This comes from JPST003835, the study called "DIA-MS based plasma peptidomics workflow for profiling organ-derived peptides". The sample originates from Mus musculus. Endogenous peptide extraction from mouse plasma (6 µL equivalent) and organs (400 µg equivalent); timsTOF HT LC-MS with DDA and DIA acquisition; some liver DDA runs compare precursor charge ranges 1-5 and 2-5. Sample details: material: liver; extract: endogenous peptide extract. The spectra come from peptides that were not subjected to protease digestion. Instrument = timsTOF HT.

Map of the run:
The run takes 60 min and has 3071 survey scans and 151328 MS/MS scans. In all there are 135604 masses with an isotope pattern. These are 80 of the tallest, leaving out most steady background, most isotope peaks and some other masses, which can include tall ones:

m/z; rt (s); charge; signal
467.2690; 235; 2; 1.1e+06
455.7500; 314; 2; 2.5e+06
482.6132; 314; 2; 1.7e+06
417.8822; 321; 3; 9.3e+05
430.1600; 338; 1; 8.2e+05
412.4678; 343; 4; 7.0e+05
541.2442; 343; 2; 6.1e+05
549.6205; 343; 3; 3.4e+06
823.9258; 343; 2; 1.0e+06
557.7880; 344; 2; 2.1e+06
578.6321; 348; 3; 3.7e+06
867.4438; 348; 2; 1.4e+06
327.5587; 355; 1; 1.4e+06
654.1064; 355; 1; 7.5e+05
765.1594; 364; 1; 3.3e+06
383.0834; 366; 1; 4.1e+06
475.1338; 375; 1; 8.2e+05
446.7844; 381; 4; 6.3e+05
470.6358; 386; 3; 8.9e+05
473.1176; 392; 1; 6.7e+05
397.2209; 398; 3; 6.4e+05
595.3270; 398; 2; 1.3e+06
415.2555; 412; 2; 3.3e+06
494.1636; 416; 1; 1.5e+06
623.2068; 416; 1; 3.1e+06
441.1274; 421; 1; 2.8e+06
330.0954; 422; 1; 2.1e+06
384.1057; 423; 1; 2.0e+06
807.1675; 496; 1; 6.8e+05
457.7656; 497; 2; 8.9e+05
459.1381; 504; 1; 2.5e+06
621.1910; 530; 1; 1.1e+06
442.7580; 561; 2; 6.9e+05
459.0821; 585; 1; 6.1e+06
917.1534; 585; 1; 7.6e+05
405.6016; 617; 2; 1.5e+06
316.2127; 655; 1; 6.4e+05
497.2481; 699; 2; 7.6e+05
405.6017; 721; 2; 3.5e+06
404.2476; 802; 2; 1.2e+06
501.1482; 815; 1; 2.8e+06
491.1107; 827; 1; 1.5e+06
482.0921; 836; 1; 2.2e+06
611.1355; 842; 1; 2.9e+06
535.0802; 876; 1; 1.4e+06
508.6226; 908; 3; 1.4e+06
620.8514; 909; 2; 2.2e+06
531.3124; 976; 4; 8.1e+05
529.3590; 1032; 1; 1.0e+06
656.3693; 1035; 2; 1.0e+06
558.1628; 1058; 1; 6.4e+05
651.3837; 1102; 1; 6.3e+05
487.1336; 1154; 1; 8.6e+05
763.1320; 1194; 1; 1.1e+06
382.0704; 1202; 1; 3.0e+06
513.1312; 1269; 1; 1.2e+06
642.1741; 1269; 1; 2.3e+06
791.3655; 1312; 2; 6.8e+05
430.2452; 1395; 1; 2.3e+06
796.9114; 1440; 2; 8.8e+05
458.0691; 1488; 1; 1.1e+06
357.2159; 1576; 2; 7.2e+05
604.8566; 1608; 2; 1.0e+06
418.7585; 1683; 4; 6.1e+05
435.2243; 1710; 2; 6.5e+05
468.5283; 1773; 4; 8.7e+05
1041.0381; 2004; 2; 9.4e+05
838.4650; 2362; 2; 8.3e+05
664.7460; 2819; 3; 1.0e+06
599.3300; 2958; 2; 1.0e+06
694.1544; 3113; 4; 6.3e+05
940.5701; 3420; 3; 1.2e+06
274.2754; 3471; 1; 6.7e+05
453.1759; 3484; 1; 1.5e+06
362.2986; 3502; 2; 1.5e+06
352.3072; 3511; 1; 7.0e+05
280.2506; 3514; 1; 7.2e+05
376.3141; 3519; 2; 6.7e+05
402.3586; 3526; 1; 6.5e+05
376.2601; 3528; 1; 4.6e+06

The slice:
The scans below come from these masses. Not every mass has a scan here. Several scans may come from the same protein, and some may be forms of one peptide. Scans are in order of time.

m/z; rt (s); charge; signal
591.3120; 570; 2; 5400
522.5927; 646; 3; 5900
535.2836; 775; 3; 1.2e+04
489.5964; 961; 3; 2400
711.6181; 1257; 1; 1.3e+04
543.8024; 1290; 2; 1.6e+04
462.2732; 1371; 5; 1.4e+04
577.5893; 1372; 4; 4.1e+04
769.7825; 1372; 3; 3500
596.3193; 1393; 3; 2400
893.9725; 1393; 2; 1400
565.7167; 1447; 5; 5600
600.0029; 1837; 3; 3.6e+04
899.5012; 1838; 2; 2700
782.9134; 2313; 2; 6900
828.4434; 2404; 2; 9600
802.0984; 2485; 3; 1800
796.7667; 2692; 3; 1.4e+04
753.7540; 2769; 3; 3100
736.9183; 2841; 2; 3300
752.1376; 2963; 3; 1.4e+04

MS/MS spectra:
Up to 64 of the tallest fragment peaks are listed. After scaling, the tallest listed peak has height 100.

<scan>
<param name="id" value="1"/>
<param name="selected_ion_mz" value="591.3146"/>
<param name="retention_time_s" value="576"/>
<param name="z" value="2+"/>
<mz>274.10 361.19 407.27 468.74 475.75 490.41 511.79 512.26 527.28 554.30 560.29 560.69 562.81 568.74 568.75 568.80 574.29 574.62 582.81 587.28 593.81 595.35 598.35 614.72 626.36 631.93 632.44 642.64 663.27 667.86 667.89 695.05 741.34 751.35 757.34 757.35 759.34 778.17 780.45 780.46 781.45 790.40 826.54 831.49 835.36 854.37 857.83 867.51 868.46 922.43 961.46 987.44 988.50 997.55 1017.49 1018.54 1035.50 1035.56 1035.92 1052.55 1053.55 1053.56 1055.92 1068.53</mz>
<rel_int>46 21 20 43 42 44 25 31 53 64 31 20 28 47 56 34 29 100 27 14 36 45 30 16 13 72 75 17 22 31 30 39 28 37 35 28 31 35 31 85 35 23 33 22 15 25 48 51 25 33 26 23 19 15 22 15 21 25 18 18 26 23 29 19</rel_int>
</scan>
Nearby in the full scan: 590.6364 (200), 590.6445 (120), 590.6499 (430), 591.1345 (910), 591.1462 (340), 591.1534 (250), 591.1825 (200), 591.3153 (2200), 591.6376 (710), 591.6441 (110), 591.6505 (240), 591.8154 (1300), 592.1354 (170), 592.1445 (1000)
Fragment annotation: 274.10: int GES, 407.27: y3+, 527.28: y10++, 562.81: y11++, 582.81: p-NH3++, 587.28: b7+, 595.35: y5+, 757.35: b9-H2O+, 780.46: y7+, 867.51: y8+, 922.43: b10+, 1017.49: b11-H2O+, 1035.50: b11+, 1035.56: y10-H2O+, 1053.55: y10+
Proposed peptide: GAGESGKSTFLK
Chance of being right: 0.99

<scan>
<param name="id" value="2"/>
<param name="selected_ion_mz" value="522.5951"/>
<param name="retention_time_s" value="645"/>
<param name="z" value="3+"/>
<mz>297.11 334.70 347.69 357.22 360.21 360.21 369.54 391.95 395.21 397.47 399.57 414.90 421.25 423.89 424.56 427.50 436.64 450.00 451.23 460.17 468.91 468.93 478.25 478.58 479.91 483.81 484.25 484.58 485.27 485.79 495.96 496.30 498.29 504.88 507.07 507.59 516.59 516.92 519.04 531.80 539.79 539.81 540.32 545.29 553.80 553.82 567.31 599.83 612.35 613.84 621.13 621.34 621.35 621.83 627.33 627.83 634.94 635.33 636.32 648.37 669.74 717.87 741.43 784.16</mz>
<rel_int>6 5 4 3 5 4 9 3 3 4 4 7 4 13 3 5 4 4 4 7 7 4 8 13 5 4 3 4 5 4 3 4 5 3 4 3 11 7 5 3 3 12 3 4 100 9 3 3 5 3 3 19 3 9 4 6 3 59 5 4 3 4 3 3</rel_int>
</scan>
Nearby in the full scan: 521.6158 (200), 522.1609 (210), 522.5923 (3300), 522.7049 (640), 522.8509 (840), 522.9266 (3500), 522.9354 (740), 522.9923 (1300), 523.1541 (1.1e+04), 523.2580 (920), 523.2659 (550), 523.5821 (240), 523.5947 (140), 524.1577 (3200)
Fragment annotation: 297.11: y2+, 357.22: b5++, 421.25: b6++, 460.17: y3+, 485.27: b7++, 516.59: p-H2O+++, 516.92: p-NH3+++, 545.29: b8-NH3++, 553.80: b8++, 635.33: b9++
Proposed peptide: RWIRTQQHYYD
Chance of being right: 0.95

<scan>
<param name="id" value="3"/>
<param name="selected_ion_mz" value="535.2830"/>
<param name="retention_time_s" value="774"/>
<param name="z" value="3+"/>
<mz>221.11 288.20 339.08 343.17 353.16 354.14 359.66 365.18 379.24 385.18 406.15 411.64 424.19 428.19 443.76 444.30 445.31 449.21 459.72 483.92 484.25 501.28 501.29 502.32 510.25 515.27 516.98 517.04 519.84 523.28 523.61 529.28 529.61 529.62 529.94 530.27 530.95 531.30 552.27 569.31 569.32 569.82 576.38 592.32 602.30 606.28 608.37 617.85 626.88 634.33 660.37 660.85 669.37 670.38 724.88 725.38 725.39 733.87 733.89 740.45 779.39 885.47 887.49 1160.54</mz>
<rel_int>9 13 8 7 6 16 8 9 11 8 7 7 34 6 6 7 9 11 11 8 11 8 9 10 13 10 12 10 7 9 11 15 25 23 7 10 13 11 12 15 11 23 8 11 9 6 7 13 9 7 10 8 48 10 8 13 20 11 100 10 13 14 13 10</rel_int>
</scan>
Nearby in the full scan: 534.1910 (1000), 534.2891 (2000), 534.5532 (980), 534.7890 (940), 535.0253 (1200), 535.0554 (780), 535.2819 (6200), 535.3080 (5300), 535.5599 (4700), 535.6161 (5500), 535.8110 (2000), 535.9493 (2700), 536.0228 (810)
Fragment annotation: 288.20: y2+, 354.14: b3+, 359.66: b6++, 379.24: y6++, 424.19: b7++, 443.76: y7++, 444.30: y3+, 449.21: b4-H2O+, 529.28: p-H2O+++, 529.61: p-NH3+++, 569.31: y9++, 660.37: y11-H2O++, 660.85: y11-NH3++, 669.37: y11++, 724.88: y12-H2O++, 725.38: y12-NH3++, 733.89: y12++, 740.45: y6-NH3+, 1160.54: b10+
Proposed peptide: HESIHNEVVDRLR
Chance of being right: 0.99

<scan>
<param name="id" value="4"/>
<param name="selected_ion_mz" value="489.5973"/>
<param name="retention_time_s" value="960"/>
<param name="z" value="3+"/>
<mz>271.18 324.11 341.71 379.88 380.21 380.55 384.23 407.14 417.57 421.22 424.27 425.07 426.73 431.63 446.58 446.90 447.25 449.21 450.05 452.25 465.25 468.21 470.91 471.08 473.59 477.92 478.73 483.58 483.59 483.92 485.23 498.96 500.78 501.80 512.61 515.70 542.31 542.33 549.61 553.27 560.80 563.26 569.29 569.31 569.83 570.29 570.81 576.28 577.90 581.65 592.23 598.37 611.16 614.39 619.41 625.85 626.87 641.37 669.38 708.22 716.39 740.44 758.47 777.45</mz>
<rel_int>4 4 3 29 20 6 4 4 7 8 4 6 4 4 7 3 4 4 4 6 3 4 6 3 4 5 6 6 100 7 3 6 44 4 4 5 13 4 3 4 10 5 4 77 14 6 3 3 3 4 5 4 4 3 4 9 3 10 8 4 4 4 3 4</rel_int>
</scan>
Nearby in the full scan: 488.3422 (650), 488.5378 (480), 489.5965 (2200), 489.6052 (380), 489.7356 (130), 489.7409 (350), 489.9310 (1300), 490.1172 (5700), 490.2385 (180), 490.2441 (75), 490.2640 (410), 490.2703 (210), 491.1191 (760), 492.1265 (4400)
Fragment annotation: 271.18: y2-NH3+, 417.57: y10+++, 446.58: y11+++, 449.21: b4-H2O+, 483.59: p-H2O+++, 483.92: p-NH3+++, 500.78: y8++, 542.31: y4-NH3+, 560.80: y9-NH3++, 563.26: b5-H2O+, 569.31: y9++, 625.85: y10++, 641.37: y5-NH3+, 669.38: y11++, 740.44: y6-NH3+
Proposed peptide: ESIHNEVVDRLR
Chance of being right: 0.90

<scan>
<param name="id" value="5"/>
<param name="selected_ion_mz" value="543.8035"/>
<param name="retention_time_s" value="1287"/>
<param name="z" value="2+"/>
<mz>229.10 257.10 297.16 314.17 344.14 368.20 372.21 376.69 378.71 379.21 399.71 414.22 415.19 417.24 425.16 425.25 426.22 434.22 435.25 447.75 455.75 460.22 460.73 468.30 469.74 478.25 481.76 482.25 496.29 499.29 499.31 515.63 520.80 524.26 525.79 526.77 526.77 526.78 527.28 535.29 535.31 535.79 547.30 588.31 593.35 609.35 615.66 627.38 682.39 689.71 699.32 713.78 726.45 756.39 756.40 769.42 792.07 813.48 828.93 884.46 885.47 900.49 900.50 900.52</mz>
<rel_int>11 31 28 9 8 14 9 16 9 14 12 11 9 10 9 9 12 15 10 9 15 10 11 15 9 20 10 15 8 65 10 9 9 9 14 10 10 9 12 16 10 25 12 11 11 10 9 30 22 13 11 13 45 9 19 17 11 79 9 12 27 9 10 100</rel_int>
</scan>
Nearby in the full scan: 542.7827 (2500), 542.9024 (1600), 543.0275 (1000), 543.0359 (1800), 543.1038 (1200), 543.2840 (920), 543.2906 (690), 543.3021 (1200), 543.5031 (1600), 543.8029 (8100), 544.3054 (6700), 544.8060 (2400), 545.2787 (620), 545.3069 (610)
Fragment annotation: 297.16: int PAQ, 314.17: y3-NH3+, 378.71: b7++, 425.25: int KPAQ, 434.22: b8-NH3++, 460.22: b4+, 469.74: b9-NH3++, 478.25: b9++, 482.25: y5-NH3+, 499.29: y5+, 535.29: p-NH3++, 588.31: b5+, 627.38: y6+, 726.45: y7+, 756.40: b7+, 813.48: y8+, 884.46: b8+, 900.52: y9+
Proposed peptide: WSSVKPAQAL
Chance of being right: 0.99

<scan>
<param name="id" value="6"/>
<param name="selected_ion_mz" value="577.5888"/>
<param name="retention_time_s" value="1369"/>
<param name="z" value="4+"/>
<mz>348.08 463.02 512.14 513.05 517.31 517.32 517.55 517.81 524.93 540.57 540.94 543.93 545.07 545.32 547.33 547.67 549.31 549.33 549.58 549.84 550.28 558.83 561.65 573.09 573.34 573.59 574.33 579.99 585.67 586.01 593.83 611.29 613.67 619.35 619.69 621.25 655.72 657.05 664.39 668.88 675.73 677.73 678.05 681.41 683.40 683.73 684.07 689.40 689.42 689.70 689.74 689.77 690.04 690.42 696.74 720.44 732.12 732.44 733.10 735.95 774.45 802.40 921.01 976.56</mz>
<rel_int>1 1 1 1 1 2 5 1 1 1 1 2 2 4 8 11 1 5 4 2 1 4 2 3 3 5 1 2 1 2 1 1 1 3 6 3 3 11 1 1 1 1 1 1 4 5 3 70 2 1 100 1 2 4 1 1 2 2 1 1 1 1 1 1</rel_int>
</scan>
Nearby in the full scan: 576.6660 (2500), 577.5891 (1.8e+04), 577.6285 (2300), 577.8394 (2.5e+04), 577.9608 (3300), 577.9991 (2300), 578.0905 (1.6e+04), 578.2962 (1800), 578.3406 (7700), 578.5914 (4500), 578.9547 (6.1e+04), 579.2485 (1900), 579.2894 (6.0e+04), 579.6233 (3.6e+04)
Fragment annotation: 517.31: y18++++, 547.33: y14+++, 547.67: y14+++ isotope, 549.33: y19++++, 549.58: y19++++ isotope, 549.84: y10++, 573.09: p-H2O++++, 573.34: p-NH3++++, 573.59: p-NH3++++ isotope, 585.67: y15+++, 586.01: y15+++ isotope, 619.35: y16+++, 619.69: y16+++ isotope, 657.05: y17+++, 689.40: y18+++, 689.74: y18+++ isotope, 976.56: y17-NH3++
Proposed peptide: (ac)-AKPLTDQEKRRQISIRGIVG
Chance of being right: 0.90

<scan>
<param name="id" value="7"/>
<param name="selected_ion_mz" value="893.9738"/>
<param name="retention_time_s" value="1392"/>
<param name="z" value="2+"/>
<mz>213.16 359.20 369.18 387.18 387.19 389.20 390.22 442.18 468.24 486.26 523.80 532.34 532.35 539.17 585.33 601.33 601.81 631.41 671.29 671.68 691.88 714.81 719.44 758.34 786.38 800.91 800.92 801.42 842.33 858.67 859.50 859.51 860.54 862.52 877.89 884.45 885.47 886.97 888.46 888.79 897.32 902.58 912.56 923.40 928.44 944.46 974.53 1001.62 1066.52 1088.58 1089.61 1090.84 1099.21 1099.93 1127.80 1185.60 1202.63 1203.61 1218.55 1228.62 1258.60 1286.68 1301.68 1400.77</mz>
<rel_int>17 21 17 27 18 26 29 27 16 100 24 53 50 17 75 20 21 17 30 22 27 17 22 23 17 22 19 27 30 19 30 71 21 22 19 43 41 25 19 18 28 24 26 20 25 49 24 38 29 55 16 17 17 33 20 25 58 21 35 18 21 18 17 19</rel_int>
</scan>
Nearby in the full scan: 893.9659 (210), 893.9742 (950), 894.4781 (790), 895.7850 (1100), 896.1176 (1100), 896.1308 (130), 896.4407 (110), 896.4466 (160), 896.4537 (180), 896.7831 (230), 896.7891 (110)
Fragment annotation: 359.20: a4+, 369.18: b4-H2O+, 387.19: b4+, 468.24: b5-H2O+, 486.26: b5+, 532.34: y5+, 585.33: b6+, 601.81: y11++, 631.41: y6+, 691.88: y13-H2O++, 800.92: y15++, 801.42: y15++ isotope, 859.51: y8+, 885.47: p-NH3++, 928.44: b9+, 974.53: y9+, 1088.58: y10+, 1185.60: y11-NH3+, 1202.63: y11+, 1301.68: y12+, 1400.77: y13+
Proposed peptide: SVAEVVNNDPMVGSKLK
Chance of being right: 0.99

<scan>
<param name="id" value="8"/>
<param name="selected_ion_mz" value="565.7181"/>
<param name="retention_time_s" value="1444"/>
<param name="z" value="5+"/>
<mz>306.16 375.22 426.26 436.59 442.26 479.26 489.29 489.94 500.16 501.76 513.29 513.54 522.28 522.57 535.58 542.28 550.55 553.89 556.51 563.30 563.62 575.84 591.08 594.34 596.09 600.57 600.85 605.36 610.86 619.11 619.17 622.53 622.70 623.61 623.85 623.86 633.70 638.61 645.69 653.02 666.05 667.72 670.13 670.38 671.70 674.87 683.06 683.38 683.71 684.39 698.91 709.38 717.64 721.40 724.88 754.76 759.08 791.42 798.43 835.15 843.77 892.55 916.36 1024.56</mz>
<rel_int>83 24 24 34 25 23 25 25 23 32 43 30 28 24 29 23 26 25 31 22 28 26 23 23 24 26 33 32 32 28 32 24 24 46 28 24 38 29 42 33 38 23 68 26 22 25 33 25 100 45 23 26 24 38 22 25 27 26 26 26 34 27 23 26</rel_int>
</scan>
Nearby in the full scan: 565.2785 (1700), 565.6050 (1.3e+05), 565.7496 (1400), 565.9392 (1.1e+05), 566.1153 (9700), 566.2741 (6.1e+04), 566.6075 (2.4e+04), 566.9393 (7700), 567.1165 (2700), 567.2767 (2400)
Fragment annotation: 306.16: a2+, 442.26: y11+++, 542.28: y9++, 563.30: b4+, 683.38: y17+++, 754.76: y19+++, 791.42: y13++, 1024.56: y17++
Proposed peptide: FWTKTLPQKIQELKASQDKHREL
Chance of being right: 0.60

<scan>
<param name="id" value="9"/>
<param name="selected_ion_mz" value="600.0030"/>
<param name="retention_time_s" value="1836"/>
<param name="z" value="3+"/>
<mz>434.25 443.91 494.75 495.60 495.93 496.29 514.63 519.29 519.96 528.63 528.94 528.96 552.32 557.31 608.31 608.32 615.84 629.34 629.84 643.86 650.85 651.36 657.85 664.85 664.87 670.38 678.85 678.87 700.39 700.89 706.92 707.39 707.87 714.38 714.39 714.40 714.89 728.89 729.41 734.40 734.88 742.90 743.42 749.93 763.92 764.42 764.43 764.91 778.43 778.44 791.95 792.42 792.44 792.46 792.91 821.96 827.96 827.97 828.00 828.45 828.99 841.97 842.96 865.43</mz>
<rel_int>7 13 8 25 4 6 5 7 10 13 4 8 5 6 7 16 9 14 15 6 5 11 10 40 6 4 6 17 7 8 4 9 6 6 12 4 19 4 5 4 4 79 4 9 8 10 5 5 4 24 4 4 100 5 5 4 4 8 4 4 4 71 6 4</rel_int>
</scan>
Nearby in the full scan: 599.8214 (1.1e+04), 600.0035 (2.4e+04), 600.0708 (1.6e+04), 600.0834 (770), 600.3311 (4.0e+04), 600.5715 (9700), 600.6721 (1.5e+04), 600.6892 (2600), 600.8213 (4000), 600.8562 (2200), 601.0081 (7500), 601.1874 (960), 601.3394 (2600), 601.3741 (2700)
Fragment annotation: 629.34: b11++, 629.84: b11++ isotope, 678.87: b12++, 742.90: b13++, 764.91: y13++, 792.44: b14++, 841.97: b15++, 865.43: b8+
Proposed peptide: GVLSNAWHRVHVQVVP
Chance of being right: 0.90

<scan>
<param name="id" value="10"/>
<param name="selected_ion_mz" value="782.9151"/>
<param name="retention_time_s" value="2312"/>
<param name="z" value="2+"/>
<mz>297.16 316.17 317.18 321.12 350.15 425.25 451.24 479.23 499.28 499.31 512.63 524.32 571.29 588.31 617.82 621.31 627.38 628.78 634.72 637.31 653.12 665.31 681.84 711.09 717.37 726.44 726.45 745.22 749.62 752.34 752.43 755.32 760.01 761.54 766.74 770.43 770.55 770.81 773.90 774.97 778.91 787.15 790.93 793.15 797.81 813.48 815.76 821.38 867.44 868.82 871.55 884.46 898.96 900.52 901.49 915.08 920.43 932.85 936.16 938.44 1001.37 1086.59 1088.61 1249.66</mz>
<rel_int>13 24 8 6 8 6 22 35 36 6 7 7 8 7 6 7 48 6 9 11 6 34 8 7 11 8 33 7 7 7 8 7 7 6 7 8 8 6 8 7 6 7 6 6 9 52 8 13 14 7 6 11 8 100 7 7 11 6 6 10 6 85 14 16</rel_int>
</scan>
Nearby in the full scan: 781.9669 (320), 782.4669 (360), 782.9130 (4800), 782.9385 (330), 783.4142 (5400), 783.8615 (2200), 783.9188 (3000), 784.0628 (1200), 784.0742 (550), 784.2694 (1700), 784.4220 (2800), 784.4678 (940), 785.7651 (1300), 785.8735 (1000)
Compared with scan 5, the neutral mass is about 478.22 Da heavier. Recurring here: scan 5's y5+, y6+, y7+, y8+ and y9+. Shifted by that mass, divided by the ion's charge: scan 5's b4+ to 938.44 (b8+ here), b7++ to 617.82 (b11++ here), b9++ to 717.37 (b13++ here).
Fragment annotation: 316.17: b3+, 425.25: int KPAQ, 451.24: a4+, 479.23: b4+, 499.28: y5+, 617.82: b11++, 627.38: y6+, 637.31: a5+, 665.31: b5+, 681.84: b12++, 717.37: b13++, 726.45: y7+, 752.34: b6+, 773.90: p-H2O++, 813.48: y8+, 900.52: y9+, 920.43: b8-H2O+, 938.44: b8+, 1086.59: y10+, 1249.66: y11+
Proposed peptide: AMLYWSSVKPAQAL
Chance of being right: 0.99

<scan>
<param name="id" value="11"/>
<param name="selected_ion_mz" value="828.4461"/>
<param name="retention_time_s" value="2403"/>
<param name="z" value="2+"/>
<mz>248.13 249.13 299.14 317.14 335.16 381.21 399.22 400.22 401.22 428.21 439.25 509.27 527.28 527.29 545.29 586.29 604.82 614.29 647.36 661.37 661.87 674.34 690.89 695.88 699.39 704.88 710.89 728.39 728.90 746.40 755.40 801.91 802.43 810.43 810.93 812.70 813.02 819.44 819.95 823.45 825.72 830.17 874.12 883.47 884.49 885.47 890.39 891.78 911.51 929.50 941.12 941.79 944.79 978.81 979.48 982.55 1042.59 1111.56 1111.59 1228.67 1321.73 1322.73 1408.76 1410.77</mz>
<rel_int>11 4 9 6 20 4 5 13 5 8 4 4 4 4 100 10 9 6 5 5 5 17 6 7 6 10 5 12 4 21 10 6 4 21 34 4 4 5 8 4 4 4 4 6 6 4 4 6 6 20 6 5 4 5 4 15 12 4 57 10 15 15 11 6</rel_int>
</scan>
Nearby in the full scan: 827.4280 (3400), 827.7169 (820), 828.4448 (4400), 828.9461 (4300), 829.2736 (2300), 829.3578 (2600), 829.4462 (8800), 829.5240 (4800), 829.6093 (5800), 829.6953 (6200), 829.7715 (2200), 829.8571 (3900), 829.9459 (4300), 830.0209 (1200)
Fragment annotation: 248.13: y2+, 317.14: y3-H2O+, 335.16: y3+, 399.22: int PLST, 428.21: b5+, 439.25: int VEPL, 527.28: y5-H2O+, 545.29: y5+, 586.29: a6+, 604.82: b11++, 614.29: b6+, 661.37: b12++, 661.87: b12++ isotope, 674.34: y6+, 690.89: y12-H2O++, 695.88: b13-H2O++, 704.88: b13++, 746.40: b14-H2O++, 755.40: b14++, 819.44: p-H2O++, 819.95: p-H2O++ isotope, 883.47: b8+, 911.51: y8-H2O+, 929.50: y8+, 982.55: b9+, 1042.59: y9+, 1111.59: b10+, 1228.67: y10+, 1321.73: b12+, 1322.73: b12+ isotope, 1408.76: b13+
Proposed peptide: AEGGLWLRVEPLSTQ
Chance of being right: 0.99

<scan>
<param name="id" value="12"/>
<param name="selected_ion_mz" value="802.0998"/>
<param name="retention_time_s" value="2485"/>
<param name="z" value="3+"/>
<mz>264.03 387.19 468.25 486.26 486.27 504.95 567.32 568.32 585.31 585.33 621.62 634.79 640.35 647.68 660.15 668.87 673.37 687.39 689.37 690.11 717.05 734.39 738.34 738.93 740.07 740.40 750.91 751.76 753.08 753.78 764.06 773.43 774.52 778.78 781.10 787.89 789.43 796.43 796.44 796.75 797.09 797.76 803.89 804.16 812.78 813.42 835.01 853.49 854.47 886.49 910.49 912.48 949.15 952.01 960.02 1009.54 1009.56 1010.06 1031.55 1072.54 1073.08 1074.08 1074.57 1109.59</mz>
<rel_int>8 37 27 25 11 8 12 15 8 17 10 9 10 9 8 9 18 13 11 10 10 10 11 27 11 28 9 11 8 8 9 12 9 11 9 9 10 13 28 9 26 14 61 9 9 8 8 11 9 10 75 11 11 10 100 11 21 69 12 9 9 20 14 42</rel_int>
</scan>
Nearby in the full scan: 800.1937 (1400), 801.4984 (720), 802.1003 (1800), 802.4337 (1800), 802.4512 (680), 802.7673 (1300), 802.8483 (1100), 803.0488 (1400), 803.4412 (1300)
Against scan 7, the neutral mass is about 617.34 Da heavier. The peaks in common include scan 7's b4+, b5+ and b6+. Shifted by that mass, divided by the ion's charge: that scan's y11++ to 910.49 (y16++ here), y15++ to 1109.59 (y20++ here).
Fragment annotation: 387.19: b4+, 468.25: b5-H2O+, 486.26: b5+, 567.32: b6-H2O+, 585.33: b6+, 738.93: y13++, 740.07: y20+++, 740.40: y20+++ isotope, 796.43: p-NH3+++, 796.44: y14++, 813.42: b8+, 910.49: y16++, 960.02: y17++, 1009.56: y18++, 1074.08: y19++, 1109.59: y20++
Proposed peptide: SVAEVVNNDPM(ox)VGSKLKVIFLE
Chance of being right: 0.90

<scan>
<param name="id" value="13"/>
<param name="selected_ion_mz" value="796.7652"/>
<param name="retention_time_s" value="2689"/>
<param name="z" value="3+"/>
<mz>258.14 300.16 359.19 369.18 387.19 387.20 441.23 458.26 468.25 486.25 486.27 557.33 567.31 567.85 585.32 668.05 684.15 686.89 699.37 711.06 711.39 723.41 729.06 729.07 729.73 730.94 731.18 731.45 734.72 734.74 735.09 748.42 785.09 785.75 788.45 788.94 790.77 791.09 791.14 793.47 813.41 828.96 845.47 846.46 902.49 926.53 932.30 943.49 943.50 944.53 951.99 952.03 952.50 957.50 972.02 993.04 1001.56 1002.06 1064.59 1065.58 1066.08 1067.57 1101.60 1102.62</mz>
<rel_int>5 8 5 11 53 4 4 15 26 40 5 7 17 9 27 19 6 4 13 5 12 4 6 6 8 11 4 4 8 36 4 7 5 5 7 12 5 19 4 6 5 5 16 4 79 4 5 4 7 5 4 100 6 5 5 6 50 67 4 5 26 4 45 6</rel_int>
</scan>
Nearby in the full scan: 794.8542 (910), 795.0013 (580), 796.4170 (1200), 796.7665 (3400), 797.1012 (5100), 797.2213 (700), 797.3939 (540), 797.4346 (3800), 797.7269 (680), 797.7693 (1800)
Compared with scan 12, this peptide measures about 16.00 Da lighter. Shared peaks include that scan's b4+, b5+, b6+ and b8+. Shifted by that mass, divided by the ion's charge: that scan's y13++ to 730.94, y14++ to 788.45, y16++ to 902.49, y17++ to 952.03, y18++ to 1001.56.
Fragment annotation: 258.14: b3+, 300.16: int VAE, 369.18: b4-H2O+, 387.19: b4+, 458.26: a5+, 468.25: b5-H2O+, 486.25: b5+, 557.33: a6+, 567.31: b6-H2O+, 585.32: b6+, 699.37: b7+, 730.94: y13++, 734.74: y20+++, 788.45: y14++, 788.94: y14++ isotope, 790.77: p-H2O+++, 791.09: p-NH3+++, 813.41: b8+, 845.47: y15++, 902.49: y16++, 943.50: y17-NH3++, 952.03: y17++, 993.04: y18-NH3++, 1001.56: y18++, 1002.06: y18++ isotope, 1064.59: b20++, 1066.08: y19++, 1101.60: y20++
Proposed peptide: SVAEVVNNDPMVGSKLKVIFLE
Chance of being right: 0.90

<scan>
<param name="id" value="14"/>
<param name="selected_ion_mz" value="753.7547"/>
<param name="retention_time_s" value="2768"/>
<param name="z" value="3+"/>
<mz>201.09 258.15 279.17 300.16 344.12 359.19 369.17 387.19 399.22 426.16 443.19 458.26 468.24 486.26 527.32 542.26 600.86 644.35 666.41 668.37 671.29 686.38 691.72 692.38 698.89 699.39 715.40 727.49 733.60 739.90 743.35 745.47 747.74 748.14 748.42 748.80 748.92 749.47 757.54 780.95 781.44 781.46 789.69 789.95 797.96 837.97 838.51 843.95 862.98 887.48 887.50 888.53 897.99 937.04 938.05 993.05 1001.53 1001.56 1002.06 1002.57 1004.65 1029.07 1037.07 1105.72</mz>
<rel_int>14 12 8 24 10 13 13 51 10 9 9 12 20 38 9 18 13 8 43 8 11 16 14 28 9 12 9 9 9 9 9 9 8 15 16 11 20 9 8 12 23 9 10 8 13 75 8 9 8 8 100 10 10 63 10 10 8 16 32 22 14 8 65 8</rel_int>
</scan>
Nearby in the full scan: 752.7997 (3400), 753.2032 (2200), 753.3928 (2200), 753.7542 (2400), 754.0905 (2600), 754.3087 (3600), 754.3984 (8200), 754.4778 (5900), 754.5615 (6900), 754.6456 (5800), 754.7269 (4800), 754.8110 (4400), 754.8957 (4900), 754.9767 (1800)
Relative to scan 13, this peptide measures about 129.03 Da lighter. Shared peaks include that scan's b3+, b4+ and b5+. Shifted by that mass, divided by the ion's charge: scan 13's y13++ to 666.41 (y12++ here), y15++ to 780.95 (y14++ here), y16++ to 837.97 (y15++ here), y17++ to 887.50 (y16++ here), y18++ to 937.04 (y17++ here).
Fragment annotation: 201.09: int AE, 258.15: b3+, 279.17: y2+, 300.16: int VAE, 344.12: int NND, 359.19: a4+, 387.19: b4+, 399.22: int VAEV, 443.19: int VNND, 458.26: a5+, 468.24: b5-H2O+, 486.26: b5+, 666.41: y12++, 691.72: y19+++, 780.95: y14++, 837.97: y15++, 887.50: y16++, 937.04: y17++, 993.05: y18-NH3++, 1001.56: y18++, 1002.06: y18++ isotope, 1004.65: y9+, 1037.07: y19++
Proposed peptide: SVAEVVNNDPMVGSKLKVIFL
Chance of being right: 0.90

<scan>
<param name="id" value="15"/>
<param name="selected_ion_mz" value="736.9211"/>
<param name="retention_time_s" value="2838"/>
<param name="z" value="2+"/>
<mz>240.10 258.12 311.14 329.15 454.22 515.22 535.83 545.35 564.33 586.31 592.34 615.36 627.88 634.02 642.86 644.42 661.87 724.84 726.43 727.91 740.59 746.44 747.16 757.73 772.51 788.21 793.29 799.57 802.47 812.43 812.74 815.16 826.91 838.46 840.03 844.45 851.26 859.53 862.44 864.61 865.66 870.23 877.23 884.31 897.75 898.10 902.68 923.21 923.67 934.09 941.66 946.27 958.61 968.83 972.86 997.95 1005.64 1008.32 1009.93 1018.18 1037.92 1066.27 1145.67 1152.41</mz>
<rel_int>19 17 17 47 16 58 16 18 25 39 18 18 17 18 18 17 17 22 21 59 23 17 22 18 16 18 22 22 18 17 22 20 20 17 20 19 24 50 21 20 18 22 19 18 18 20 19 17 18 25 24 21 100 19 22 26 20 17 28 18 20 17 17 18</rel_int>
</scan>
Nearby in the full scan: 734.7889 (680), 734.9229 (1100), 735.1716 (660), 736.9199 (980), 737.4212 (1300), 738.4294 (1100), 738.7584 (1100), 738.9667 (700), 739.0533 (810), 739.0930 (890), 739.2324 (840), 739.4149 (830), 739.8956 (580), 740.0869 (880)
Fragment annotation: 240.10: b3-H2O+, 311.14: b4-H2O+, 329.15: b4+, 515.22: b5+, 545.35: y5+, 564.33: y10-NH3++, 586.31: b11++, 642.86: b12++, 644.42: y6+, 727.91: p-H2O++, 772.51: y7+, 859.53: y8+, 958.61: y9+
Proposed peptide: (ac)-AGSAWVSKVSRLLG
Chance of being right: 0.99

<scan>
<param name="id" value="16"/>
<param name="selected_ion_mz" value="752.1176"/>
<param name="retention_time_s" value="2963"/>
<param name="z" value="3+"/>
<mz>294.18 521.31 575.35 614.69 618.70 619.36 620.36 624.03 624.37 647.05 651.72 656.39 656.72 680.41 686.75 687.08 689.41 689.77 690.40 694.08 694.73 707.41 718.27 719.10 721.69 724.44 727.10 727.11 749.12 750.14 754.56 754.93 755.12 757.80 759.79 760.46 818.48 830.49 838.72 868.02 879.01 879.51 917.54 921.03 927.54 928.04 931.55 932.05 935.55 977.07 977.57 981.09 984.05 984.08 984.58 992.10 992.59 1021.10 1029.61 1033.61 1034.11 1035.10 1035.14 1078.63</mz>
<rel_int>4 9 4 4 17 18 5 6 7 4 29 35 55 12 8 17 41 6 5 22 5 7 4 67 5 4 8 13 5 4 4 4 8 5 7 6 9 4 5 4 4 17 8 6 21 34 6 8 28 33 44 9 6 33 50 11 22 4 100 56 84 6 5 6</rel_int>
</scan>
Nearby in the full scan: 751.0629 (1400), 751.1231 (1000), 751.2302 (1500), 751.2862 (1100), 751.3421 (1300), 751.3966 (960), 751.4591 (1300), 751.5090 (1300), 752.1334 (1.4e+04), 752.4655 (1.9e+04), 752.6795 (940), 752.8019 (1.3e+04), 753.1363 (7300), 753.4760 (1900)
Fragment annotation: 294.18: b3+, 521.31: b5+, 686.75: y19+++, 687.08: y19+++ isotope, 707.41: b7+, 719.10: y20+++, 917.54: b9+, 931.55: y17++, 932.05: y17++ isotope, 977.07: b18++, 977.57: b18++ isotope, 981.09: y18++, 1021.10: y19-NH3++, 1029.61: y19++, 1033.61: b19++, 1034.11: b19++ isotope
Proposed peptide: VPPVQVSPLIKFGRYSALIIG
Chance of being right: 0.90

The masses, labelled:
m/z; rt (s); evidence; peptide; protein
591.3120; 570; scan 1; GAGESGKSTFLK; Gna12 (or a close relative)
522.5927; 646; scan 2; RWIRTQQHYYD; Pygl
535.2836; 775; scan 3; HESIHNEVVDRLR; Aldh7a1
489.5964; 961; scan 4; ESIHNEVVDRLR; Aldh7a1
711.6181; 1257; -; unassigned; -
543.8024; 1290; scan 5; WSSVKPAQAL; Rdh7
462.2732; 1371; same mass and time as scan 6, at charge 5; (ac)-AKPLTDQEKRRQISIRGIVG; Pygl
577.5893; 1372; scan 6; (ac)-AKPLTDQEKRRQISIRGIVG; Pygl
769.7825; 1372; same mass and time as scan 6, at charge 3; (ac)-AKPLTDQEKRRQISIRGIVG; Pygl
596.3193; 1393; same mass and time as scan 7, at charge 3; SVAEVVNNDPMVGSKLK; Pygl
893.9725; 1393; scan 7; SVAEVVNNDPMVGSKLK; Pygl
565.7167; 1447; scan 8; FWTKTLPQKIQELKASQDKHREL (uncertain); Ces2c, if the peptide is right
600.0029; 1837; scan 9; GVLSNAWHRVHVQVVP; Suox
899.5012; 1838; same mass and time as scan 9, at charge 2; GVLSNAWHRVHVQVVP; Suox
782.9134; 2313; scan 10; AMLYWSSVKPAQAL; Rdh7
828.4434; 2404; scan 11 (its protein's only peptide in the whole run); AEGGLWLRVEPLSTQ; Cyp4f15 (rests on one peptide)
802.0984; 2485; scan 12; SVAEVVNNDPM(ox)VGSKLKVIFLE; Pygl
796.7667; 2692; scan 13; SVAEVVNNDPMVGSKLKVIFLE; Pygl
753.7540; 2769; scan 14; SVAEVVNNDPMVGSKLKVIFL; Pygl
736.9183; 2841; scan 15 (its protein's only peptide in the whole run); (ac)-AGSAWVSKVSRLLG; Idh3a (rests on one peptide)
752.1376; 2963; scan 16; VPPVQVSPLIKFGRYSALIIG; Atp5me

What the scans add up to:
- Scans 2, 6, 7, 12, 13 and 14: 5 peptides of Glycogen phosphorylase, liver form (Pygl, Q9ET01). These scans cover residues 2-21, 67-77 and 626-647 of its 850 residues.
- Scans 3 and 4: 2 peptides of Alpha-aminoadipic semialdehyde dehydrogenase (Aldh7a1, Q9DBF1). These scans cover residues 339-351 of its 539 residues.
- Scans 5 and 10: 2 peptides of Retinol dehydrogenase 7 (Rdh7, O88451). These scans cover residues 303-316 of its 316 residues.